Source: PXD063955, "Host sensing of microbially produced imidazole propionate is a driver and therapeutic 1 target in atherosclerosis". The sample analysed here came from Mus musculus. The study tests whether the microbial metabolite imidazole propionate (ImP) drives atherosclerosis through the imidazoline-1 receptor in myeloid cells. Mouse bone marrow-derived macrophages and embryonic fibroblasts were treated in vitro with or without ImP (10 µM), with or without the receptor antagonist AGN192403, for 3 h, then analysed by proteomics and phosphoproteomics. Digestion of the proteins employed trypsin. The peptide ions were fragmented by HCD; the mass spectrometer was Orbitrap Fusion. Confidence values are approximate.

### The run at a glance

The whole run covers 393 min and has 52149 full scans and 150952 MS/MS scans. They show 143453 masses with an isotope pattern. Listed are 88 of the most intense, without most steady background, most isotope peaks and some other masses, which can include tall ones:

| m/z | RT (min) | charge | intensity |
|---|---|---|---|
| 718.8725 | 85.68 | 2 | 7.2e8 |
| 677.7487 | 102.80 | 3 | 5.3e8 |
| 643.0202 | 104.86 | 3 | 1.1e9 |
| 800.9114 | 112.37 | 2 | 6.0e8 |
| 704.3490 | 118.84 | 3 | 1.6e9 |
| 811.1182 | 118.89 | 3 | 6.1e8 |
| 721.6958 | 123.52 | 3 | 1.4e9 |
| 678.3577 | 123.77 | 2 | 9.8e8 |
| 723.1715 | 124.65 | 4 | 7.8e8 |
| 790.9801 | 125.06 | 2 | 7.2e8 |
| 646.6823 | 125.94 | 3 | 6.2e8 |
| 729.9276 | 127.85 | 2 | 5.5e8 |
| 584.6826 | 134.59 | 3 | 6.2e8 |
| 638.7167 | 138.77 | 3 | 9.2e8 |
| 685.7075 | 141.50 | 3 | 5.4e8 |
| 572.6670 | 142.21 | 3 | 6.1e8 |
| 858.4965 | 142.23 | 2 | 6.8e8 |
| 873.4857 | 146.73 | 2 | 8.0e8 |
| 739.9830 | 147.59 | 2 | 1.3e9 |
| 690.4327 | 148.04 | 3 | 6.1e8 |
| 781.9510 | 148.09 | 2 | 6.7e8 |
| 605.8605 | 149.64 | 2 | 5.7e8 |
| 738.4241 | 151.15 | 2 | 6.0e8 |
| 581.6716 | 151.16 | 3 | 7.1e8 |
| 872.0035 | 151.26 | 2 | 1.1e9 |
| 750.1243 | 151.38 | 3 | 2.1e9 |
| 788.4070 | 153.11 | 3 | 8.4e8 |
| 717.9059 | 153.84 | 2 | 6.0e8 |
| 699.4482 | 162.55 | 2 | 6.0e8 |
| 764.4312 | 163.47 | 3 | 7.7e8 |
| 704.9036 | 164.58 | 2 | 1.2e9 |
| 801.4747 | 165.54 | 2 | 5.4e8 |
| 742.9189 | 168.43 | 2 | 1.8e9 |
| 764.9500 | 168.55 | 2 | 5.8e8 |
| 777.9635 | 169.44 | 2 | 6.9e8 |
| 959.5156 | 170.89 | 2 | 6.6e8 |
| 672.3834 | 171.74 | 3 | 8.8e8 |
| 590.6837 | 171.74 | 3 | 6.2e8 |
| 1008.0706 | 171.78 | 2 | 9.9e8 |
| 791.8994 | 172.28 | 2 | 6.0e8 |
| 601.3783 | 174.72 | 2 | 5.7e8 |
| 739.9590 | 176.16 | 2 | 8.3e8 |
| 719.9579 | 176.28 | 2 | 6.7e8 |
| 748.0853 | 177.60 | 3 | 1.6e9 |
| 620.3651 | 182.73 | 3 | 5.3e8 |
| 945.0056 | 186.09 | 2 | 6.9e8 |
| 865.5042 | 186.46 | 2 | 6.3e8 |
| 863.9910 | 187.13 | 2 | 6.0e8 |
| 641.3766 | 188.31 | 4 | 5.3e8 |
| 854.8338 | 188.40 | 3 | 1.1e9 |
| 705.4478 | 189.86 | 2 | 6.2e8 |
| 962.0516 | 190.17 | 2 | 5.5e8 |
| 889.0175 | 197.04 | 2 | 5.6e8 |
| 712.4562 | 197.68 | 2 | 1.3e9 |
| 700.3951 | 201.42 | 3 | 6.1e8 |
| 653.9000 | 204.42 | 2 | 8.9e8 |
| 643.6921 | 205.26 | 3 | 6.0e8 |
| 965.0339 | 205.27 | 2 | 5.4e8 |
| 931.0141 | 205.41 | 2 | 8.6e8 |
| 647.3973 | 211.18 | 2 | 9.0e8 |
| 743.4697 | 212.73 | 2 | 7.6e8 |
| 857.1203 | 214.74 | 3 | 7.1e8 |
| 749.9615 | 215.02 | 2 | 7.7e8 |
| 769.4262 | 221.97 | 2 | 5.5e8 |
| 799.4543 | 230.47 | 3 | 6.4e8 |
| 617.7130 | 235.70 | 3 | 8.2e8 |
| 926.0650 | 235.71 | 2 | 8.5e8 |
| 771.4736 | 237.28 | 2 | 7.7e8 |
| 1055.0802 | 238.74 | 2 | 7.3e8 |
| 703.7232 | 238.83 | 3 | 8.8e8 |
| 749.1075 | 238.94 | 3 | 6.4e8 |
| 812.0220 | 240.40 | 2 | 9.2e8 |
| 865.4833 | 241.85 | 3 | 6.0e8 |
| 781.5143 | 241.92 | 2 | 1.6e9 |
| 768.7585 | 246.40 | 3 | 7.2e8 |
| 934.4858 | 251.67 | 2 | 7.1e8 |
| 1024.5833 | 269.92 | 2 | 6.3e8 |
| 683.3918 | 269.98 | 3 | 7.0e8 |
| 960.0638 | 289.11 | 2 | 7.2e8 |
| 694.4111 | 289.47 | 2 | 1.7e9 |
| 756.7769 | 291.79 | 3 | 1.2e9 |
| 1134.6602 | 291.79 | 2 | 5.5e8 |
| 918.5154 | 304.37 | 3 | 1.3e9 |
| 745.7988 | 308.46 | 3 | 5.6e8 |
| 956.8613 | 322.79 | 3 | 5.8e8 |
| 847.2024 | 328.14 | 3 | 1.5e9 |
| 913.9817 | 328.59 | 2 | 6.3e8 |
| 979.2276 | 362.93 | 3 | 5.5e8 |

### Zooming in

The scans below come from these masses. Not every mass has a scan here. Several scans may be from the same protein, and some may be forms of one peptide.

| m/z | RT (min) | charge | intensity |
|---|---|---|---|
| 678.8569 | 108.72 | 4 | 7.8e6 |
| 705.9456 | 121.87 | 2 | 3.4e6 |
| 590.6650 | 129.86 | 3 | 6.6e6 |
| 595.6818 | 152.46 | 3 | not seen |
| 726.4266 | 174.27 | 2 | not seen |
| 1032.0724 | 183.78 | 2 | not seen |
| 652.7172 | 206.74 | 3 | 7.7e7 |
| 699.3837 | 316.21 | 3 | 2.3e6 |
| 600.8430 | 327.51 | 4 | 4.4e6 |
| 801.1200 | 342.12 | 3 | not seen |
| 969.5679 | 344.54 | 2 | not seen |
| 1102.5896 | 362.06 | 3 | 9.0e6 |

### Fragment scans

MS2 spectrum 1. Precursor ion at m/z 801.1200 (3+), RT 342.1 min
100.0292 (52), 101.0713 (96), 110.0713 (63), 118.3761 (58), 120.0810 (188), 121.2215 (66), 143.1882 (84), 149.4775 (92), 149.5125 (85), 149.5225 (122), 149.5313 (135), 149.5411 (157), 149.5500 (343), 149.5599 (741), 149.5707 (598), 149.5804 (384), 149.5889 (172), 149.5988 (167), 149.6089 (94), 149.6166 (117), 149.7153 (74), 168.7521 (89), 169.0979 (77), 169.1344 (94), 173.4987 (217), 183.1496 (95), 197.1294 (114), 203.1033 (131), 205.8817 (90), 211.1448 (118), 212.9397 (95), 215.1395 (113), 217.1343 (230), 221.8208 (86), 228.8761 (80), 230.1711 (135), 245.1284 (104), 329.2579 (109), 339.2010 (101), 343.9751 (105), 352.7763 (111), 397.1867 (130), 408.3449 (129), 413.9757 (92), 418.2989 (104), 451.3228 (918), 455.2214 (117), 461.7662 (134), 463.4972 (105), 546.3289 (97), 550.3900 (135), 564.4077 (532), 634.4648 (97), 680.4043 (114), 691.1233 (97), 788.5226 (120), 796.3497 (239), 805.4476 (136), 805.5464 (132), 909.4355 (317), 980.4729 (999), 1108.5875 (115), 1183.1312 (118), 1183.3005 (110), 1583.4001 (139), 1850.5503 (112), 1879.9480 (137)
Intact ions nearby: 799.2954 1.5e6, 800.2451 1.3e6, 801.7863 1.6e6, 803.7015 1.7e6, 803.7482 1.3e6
Candidate peptides: {"[TMTpro]-SC[Carbamidomethyl]EN[Deamidated]LAPFSTALQLLK[TMTpro]": 0.80}
Annotation:
- y1, 451.32
- y2, 564.41
- y4, 805.55
- b4, 796.35
- b5, 909.44
- b6, 980.47
- y4-NH3, 788.52
- immonium Q, 101.07
- immonium F, 120.08

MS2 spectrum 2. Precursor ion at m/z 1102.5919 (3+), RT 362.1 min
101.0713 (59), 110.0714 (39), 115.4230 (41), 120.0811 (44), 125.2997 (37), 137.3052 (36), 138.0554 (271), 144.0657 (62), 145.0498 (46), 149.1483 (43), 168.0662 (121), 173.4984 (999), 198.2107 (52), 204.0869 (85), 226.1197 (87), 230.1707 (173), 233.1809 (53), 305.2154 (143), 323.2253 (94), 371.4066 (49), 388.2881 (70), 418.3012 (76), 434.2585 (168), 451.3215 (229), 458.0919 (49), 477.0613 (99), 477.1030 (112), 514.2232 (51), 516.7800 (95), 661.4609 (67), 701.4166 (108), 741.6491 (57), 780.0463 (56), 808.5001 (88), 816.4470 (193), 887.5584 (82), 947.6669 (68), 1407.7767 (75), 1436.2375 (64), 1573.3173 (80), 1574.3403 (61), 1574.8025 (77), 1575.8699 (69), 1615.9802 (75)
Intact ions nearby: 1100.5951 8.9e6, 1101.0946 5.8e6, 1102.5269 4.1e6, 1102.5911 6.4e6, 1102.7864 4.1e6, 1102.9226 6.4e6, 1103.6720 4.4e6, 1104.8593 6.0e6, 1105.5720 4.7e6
Candidate peptides: no peptide assigned

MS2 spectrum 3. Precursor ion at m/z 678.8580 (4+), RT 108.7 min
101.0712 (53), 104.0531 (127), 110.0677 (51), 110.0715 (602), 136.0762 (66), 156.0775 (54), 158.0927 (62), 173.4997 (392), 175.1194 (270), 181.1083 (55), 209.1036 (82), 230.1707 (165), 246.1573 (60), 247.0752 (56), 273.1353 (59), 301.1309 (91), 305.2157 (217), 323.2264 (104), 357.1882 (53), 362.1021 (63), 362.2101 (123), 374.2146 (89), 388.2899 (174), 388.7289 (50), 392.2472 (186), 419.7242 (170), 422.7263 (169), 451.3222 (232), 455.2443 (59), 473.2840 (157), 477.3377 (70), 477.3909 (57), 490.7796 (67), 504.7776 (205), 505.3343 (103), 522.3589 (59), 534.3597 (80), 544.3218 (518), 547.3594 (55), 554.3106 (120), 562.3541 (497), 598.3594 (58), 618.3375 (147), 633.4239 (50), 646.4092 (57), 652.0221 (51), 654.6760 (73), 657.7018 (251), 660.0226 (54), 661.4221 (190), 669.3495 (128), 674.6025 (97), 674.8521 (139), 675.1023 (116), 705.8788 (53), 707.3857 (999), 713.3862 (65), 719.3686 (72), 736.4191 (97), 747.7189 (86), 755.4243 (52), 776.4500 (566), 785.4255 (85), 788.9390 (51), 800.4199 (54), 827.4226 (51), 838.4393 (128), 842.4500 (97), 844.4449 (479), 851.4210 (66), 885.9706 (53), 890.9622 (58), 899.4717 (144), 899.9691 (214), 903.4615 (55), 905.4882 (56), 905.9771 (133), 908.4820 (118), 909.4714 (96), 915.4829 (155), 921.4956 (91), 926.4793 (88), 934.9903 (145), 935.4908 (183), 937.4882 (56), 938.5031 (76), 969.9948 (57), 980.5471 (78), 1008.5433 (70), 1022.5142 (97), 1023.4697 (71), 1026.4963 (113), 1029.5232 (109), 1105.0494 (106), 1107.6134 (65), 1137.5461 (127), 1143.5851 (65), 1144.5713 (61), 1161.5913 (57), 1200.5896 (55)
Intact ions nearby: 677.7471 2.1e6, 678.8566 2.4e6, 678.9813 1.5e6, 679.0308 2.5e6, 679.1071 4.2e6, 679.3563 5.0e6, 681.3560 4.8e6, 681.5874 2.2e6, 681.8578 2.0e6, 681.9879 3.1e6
Candidate peptides: {"[TMTpro]-SLGVDMDDK[TMTpro]NNAHYAVQAR": 0.99}
Annotation:
- y1, 175.12
- y2, 246.16
- y3, 374.21
- y4, 473.28
- y5, 544.32
- y6, 707.39
- y7, 844.44
- y7++, 422.73
- y8, 915.48
- y9, 1029.52
- y13++, 903.46
- y15++, 1026.50
- b1, 392.25
- b2, 505.33
- b3, 562.35
- b4, 661.42
- b5, 776.45
- b7, 1022.51
- b8, 1137.55
- b9++, 785.43
- b10++, 842.45
- b11++, 899.47
- b12++, 934.99
- b13+++, 669.35
- y1-NH3, 158.09
- y3-NH3, 357.19
- y7-NH3, 827.42
- b11-NH3++, 890.96
- b12-NH3++, 926.48
- b16-NH3++, 1161.59
- a2, 477.34
- a3, 534.36
- a4, 633.42
- precursor-NH3++++, 674.60
- int(AH-CO), 181.11
- int(AH), 209.10
- int(DM), 247.08
- int(HY-CO), 273.14
- int(HY), 301.13
- int(DMD), 362.10
- immonium Q, 101.07
- immonium M, 104.05
- immonium H, 110.07
- immonium Y, 136.08
- tag ion, 305.22
- precursor-NH3++++ 13C, 674.85
- precursor-NH3++++ 13C2, 675.10
- b11++ 13C, 899.97
- b12++ 13C, 935.49
Likely also present: [TMTpro]-RFDDAVVQSDM[Oxidation]K[TMTpro], charge 3, m/z 679.03; its peaks: y1 451.32, y2 598.36, y3 713.39, y4 800.42, b4 838.44, b5 909.47, b6 1008.54, b7 1107.61

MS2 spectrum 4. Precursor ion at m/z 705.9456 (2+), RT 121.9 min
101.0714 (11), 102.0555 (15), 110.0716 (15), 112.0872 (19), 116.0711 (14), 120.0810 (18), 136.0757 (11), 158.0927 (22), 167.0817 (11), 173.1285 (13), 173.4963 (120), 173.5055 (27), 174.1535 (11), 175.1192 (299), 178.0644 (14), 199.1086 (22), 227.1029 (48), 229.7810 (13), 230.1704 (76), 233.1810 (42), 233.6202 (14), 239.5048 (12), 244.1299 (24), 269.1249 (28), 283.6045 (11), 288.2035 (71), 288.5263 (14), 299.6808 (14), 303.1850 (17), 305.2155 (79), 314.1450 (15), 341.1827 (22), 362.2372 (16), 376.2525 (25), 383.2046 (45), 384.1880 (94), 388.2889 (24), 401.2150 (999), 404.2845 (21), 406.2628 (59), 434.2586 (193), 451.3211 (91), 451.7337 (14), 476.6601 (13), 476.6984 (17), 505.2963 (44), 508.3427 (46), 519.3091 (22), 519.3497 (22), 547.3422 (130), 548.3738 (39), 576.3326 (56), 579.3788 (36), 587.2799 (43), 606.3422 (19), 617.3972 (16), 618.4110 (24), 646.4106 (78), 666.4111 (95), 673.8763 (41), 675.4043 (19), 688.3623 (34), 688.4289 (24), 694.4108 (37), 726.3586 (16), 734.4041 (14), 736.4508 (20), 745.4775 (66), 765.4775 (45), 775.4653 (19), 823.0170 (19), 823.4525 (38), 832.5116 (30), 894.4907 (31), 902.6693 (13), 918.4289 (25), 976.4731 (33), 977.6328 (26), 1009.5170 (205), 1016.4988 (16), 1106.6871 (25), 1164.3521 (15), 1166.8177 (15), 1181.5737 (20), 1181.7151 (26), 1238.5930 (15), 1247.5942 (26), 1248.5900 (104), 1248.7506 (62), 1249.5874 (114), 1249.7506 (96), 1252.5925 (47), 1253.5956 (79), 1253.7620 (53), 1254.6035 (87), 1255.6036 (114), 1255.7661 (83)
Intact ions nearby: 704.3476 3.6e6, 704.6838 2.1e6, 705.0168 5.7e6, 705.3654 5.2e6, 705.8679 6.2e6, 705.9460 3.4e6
Candidate peptides: {"[TMTpro]-ELVVSAGK[TMTpro]": 0.99}
Annotation:
- y1, 451.32
- y2, 508.34
- y3, 579.38
- y4, 666.41
- y5, 765.48
- y7, 977.63
- b1, 434.26
- b2, 547.34
- b3, 646.41
- b4, 745.48
- b5, 832.51
- a1, 406.26
- a2, 519.35
- a3, 618.41
- immonium E, 102.06
- tag ion, 305.22
Likely also present: [TMTpro]-ELFEADPER, charge 2, m/z 705.36; its peaks: y1 175.12, y3 401.22, y5 587.28, b3 694.41, b4 823.45, b5 894.49, y8 976.47, b6 1009.52

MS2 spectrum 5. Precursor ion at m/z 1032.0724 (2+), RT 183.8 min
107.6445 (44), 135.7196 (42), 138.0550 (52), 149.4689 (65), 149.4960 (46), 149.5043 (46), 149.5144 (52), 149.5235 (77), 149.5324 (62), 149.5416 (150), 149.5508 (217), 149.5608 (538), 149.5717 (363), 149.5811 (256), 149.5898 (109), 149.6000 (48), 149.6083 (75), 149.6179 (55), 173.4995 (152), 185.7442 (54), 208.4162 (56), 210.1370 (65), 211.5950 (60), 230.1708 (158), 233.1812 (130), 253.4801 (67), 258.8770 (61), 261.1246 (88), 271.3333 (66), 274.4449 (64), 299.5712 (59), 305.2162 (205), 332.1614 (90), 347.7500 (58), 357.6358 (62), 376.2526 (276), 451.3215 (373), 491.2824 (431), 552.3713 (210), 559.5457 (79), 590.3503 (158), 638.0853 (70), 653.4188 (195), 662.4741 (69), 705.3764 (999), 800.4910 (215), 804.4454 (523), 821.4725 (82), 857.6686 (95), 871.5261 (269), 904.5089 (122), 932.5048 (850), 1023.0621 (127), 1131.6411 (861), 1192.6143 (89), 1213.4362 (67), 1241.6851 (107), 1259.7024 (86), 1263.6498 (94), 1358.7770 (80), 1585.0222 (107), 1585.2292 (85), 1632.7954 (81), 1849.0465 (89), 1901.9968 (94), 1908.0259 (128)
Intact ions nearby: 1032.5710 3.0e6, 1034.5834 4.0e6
Candidate peptides: {"[TMTpro]-ADVDVQPYAFTTK[TMTpro]": 0.99}
Annotation:
- y1, 451.32
- y2, 552.37
- y3, 653.42
- y4, 800.49
- y5, 871.53
- y7, 1131.64
- y8, 1259.70
- y9, 1358.78
- b1, 376.25
- b2, 491.28
- b3, 590.35
- b4, 705.38
- b5, 804.45
- b6, 932.50
- b8, 1192.61
- b9, 1263.65
- y8-H2O, 1241.69
- a6, 904.51
- precursor-H2O++, 1023.06
- int(PY), 261.12
- int(PYA), 332.16
- tag ion, 305.22

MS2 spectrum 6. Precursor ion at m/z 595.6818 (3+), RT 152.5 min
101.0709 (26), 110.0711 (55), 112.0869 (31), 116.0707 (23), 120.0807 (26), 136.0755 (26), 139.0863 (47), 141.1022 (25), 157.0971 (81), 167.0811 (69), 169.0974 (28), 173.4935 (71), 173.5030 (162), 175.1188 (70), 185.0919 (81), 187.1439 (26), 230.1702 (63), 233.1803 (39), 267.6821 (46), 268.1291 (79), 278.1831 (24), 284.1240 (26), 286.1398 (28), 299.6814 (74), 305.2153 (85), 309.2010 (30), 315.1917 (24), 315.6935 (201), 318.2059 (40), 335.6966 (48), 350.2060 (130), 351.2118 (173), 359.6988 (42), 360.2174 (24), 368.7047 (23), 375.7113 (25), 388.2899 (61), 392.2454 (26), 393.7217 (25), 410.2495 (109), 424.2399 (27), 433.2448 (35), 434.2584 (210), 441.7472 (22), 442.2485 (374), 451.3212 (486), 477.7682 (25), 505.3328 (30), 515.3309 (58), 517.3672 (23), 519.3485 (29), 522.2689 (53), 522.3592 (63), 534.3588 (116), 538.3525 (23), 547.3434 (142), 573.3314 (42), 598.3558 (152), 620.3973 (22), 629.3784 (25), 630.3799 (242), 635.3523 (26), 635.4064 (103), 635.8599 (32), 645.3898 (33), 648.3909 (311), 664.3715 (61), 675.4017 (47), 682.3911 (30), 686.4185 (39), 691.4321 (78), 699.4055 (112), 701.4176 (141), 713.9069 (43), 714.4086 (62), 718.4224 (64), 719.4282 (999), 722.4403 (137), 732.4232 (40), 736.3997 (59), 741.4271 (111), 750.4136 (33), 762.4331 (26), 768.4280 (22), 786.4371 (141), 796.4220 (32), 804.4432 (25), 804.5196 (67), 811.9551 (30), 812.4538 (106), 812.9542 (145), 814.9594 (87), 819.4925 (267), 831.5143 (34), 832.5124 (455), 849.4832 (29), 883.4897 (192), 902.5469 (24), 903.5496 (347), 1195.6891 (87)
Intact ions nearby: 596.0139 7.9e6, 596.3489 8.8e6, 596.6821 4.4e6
Candidate peptides: {"[TMTpro]-ERPPFIPEGVIAR": 0.90}
Annotation:
- y1, 175.12
- y5, 515.33
- y7, 741.43
- y11, 1195.69
- b1, 434.26
- b8++, 635.86
- b9++, 664.37
- b10++, 713.91
- b2-NH3, 573.33
- b3-NH3++, 335.70
- immonium R-NH3, 112.09
- immonium F, 120.08
- tag ion, 305.22
- b10++ 13C, 714.41
Likely also present: [TMTpro]-EITALAPSTM[Oxidation]K[TMTpro], charge 3, m/z 596.02; its peaks: y1 451.32, b2 547.34, y2 598.36, b3 648.39, y3 699.41, b4 719.43, y4 786.44, b5 832.51, y5 883.49, b6 903.55

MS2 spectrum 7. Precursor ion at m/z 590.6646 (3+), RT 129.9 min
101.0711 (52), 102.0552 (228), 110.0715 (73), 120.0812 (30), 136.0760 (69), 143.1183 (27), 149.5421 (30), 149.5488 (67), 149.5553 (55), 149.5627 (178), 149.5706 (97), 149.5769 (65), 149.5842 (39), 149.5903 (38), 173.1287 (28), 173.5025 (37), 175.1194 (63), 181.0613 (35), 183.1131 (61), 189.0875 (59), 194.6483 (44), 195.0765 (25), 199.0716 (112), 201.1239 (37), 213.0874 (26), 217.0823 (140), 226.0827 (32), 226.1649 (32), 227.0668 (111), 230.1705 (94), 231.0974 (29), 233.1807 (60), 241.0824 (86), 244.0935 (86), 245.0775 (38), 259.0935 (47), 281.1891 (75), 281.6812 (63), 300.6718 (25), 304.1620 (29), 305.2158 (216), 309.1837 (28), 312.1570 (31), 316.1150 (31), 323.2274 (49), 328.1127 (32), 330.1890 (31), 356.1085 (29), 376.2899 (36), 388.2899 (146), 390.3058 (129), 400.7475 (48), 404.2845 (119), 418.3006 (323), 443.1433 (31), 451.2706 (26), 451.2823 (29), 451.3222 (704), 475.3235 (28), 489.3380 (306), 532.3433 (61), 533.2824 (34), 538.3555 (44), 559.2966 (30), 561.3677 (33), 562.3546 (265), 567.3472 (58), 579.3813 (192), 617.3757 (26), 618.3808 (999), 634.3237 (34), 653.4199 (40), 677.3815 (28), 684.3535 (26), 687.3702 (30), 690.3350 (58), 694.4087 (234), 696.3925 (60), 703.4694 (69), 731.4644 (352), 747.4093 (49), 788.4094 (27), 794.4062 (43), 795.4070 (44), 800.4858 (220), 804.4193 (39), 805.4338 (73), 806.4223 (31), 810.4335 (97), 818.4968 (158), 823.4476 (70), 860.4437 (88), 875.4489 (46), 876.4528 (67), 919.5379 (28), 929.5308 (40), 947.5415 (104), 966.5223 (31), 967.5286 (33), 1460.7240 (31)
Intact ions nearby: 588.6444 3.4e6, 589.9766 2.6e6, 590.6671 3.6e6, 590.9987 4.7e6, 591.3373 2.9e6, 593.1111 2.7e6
Candidate peptides: {"[TMTpro]-IAELSEEDQK[TMTpro]": 0.99}
Annotation:
- y1, 451.32
- y1++, 226.16
- y2, 579.38
- y3, 694.41
- y4, 823.45
- b1, 418.30
- b2, 489.34
- b3, 618.38
- b4, 731.46
- b5, 818.50
- b6, 947.54
- y2-H2O, 561.37
- y2-NH3, 562.35
- y2-NH3++, 281.68
- y3-NH3, 677.38
- y4-H2O, 805.43
- y4-NH3, 806.42
- b5-H2O, 800.49
- b6-H2O, 929.53
- a1, 390.31
- a4, 703.47
- int(LS-CO), 173.13
- int(LS-H2O), 183.11
- int(SE-CO), 189.09
- int(SE-H2O), 199.07
- int(LS), 201.12
- int(SE), 217.08
- int(ED-H2O), 227.07
- int(EE-CO), 231.10
- int(EE-H2O), 241.08
- int(DQ), 244.09
- int(ED), 245.08
- int(EE), 259.09
- immonium Q, 101.07
- immonium E, 102.06
- tag ion, 305.22
Likely also present: [TMTpro]-VYENVGLMQQQR, charge 3, m/z 590.32; its peaks: y1 175.12, y4 559.30, b2 567.35, y5 690.34, b3 696.39, b4 810.43, y7 860.44, b6 966.52

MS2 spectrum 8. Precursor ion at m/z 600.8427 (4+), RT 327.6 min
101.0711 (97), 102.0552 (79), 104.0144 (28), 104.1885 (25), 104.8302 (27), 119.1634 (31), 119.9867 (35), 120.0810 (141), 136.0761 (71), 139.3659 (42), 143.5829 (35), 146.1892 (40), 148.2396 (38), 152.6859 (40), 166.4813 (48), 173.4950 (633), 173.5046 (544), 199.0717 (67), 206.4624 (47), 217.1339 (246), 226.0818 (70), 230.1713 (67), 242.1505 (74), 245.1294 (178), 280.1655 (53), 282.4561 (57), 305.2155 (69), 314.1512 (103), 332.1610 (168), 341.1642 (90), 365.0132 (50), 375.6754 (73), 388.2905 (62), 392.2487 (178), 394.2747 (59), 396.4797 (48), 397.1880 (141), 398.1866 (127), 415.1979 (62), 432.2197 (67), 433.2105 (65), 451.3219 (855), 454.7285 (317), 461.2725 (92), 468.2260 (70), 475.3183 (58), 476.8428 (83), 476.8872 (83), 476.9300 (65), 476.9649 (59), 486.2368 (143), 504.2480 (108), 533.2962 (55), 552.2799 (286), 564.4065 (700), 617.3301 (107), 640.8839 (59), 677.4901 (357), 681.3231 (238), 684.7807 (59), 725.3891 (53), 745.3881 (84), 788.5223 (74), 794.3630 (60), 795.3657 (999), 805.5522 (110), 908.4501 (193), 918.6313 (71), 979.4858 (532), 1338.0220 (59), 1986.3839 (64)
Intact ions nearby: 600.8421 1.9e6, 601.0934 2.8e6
Candidate peptides: {"[TMTpro]-SC[Carbamidomethyl]ENLAPFSTALQLLK[TMTpro]": 0.99}
Annotation:
- y1, 451.32
- y2, 564.41
- y3, 677.49
- y4, 805.55
- y5, 918.63
- b1, 392.25
- b2, 552.28
- b3, 681.32
- b4, 795.37
- b5, 908.45
- b6, 979.49
- y4-NH3, 788.52
- int(PF-CO), 217.13
- int(LQ), 242.15
- int(PF), 245.13
- int(PFS-H2O), 314.15
- int(PFS), 332.16
- int(PFST), 433.21
- int(PFSTA), 504.25
- int(PFSTAL), 617.33
- immonium Q, 101.07
- immonium E, 102.06
- immonium F, 120.08
- tag ion, 305.22

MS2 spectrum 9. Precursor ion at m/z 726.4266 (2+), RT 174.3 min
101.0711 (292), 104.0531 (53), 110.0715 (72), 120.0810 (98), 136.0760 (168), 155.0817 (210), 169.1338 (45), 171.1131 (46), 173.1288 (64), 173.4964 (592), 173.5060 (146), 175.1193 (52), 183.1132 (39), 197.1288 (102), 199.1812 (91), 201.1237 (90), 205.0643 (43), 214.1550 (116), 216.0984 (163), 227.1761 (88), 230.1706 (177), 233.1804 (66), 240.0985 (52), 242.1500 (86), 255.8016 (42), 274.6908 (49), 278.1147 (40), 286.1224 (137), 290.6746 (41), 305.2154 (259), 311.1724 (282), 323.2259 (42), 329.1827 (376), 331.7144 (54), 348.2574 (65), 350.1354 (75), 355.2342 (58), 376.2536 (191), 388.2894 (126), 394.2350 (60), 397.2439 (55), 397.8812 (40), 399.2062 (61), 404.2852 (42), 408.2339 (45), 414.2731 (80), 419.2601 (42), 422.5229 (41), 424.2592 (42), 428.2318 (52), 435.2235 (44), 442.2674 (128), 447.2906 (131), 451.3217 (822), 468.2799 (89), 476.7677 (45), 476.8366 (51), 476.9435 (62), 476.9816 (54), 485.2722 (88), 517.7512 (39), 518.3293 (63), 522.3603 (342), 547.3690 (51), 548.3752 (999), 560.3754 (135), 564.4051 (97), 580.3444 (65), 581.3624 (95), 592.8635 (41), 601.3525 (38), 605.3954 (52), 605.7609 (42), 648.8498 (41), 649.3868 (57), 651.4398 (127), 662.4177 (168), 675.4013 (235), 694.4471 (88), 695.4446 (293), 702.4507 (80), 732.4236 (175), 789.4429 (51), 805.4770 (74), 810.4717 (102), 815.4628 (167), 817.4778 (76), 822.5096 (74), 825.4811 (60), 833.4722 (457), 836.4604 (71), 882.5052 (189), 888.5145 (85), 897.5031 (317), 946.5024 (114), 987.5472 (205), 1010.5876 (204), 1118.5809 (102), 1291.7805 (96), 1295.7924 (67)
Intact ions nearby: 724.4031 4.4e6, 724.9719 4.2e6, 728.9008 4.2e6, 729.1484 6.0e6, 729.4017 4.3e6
Candidate peptides: {"LSQILSDFPK[TMTpro]": 0.99}
Annotation:
- y1, 451.32
- y2, 548.38
- y3, 695.44
- y4, 810.47
- y5, 897.50
- y6, 1010.59
- b2, 201.12
- b3, 329.18
- b4, 442.27
- b2-H2O, 183.11
- b3-H2O, 311.17
- b4-H2O, 424.26
- a2, 173.13
- a4, 414.27
- int(SDF), 350.14
- int(QIL), 355.23
- immonium Q, 101.07
- immonium F, 120.08
- tag ion, 305.22

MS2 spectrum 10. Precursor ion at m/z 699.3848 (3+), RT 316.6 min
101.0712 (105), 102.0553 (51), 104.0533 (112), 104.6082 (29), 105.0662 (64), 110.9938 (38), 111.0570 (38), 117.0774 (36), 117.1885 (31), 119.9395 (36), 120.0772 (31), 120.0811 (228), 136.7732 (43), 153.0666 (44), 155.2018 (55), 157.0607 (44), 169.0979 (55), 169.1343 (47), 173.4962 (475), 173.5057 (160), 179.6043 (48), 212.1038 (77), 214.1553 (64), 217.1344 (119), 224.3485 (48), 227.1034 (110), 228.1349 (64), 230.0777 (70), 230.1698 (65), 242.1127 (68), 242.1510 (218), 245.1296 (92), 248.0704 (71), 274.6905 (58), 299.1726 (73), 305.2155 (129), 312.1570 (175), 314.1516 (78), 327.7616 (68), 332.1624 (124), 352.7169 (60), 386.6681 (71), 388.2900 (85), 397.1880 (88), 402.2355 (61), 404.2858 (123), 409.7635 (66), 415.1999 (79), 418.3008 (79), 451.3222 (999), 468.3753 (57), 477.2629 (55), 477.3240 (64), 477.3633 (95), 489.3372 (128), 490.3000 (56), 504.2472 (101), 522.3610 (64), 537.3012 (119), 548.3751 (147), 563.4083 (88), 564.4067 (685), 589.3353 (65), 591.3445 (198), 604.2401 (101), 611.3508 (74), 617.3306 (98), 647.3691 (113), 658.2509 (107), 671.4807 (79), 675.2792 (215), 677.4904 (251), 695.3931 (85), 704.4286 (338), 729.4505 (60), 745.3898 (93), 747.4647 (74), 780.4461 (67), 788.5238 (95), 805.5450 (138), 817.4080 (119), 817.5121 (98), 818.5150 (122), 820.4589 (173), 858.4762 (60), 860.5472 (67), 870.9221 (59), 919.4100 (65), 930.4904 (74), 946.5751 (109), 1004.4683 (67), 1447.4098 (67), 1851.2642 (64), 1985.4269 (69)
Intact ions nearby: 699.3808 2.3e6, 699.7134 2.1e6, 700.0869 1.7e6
Compared with scan 8, the neutral mass is about 304.21 Da lighter. Recurring here: scan 8's y1, y2, y3 and y4. Shifted by that mass: that scan's b2 to 248.07, b5 to 604.24, b6 to 675.28.
Candidate peptides: {"SC[Carbamidomethyl]ENLAPFSTALQLLK[TMTpro]": 0.99}
Annotation:
- y1, 451.32
- y2, 564.41
- y3, 677.49
- y4, 805.55
- b2, 248.07
- b5, 604.24
- b6, 675.28
- b8, 919.41
- y4-NH3, 788.52
- b6-NH3, 658.25
- int(NLA), 299.17
- int(PFS-H2O), 314.15
- int(PFS), 332.16
- int(PFSTA), 504.25
- int(PFSTAL), 617.33
- immonium Q, 101.07
- immonium E, 102.06
- immonium F, 120.08
- tag ion, 305.22

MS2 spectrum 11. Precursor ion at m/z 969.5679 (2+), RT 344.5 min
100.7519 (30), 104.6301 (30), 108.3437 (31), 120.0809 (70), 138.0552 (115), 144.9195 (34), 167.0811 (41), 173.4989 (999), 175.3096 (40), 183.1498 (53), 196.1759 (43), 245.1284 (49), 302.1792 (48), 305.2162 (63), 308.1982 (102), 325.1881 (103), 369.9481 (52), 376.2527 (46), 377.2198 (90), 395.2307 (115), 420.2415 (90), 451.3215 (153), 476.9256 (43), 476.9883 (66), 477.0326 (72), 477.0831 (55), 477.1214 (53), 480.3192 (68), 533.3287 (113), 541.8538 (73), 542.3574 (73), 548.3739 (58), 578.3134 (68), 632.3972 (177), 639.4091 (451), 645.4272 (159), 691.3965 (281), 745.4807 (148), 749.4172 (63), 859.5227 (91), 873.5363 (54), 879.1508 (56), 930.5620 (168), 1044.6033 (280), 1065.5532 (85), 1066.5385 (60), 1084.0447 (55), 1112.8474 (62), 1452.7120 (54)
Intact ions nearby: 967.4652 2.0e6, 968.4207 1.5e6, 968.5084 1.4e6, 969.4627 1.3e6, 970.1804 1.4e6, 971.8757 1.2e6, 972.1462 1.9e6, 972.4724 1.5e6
Candidate peptides: {"[TMTpro]-DIVINANPASPPLSLL": 0.99}
Annotation:
- y5, 542.36
- y6, 639.41
- b1, 420.24
- b2, 533.33
- b3, 632.40
- b4, 745.48
- b5, 859.52
- b6, 930.56
- b7, 1044.60
- int(PPL), 308.20
- int(SPPL), 395.23
- tag ion, 305.22

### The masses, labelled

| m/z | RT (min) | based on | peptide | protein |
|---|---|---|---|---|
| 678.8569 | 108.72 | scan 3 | [TMTpro]-SLGVDMDDK[TMTpro]NNAHYAVQAR | Gtpbp4 |
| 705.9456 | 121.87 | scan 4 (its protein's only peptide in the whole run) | [TMTpro]-ELVVSAGK[TMTpro] | Kiaa0319l (rests on one peptide) |
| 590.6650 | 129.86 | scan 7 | [TMTpro]-IAELSEEDQK[TMTpro] | Gtpbp4 |
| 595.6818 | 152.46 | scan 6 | [TMTpro]-ERPPFIPEGVIAR | Gtpbp4 |
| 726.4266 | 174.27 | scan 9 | LSQILSDFPK[TMTpro] | Gtpbp4 |
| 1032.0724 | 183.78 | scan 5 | [TMTpro]-ADVDVQPYAFTTK[TMTpro] | Gtpbp4 |
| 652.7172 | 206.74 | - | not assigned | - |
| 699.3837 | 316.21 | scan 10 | SC[Carbamidomethyl]ENLAPFSTALQLLK[TMTpro] | Aimp2 |
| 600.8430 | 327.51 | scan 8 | [TMTpro]-SC[Carbamidomethyl]ENLAPFSTALQLLK[TMTpro] | Aimp2 |
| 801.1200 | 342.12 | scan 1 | [TMTpro]-SC[Carbamidomethyl]EN[Deamidated]LAPFSTALQLLK[TMTpro] (uncertain) | Aimp2, if the peptide is right |
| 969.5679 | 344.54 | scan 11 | [TMTpro]-DIVINANPASPPLSLL | Aimp2 |
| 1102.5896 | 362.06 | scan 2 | not assigned | - |

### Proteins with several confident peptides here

- Scans 3, 5, 6, 7 and 9: 5 peptides of GTP-binding protein 4 (Gtpbp4, Q99ME9). These scans cover residues 62-71, 191-203, 296-305, 372-384 and 526-544 of its 634 residues.
- Scans 8, 10 and 11: 2 peptides of Aminoacyl tRNA synthase complex-interacting multifunctional protein 2 (Aimp2, Q8R010). These scans cover residues 121-136 and 305-320 of its 320 residues. Scan 1 may belong here too.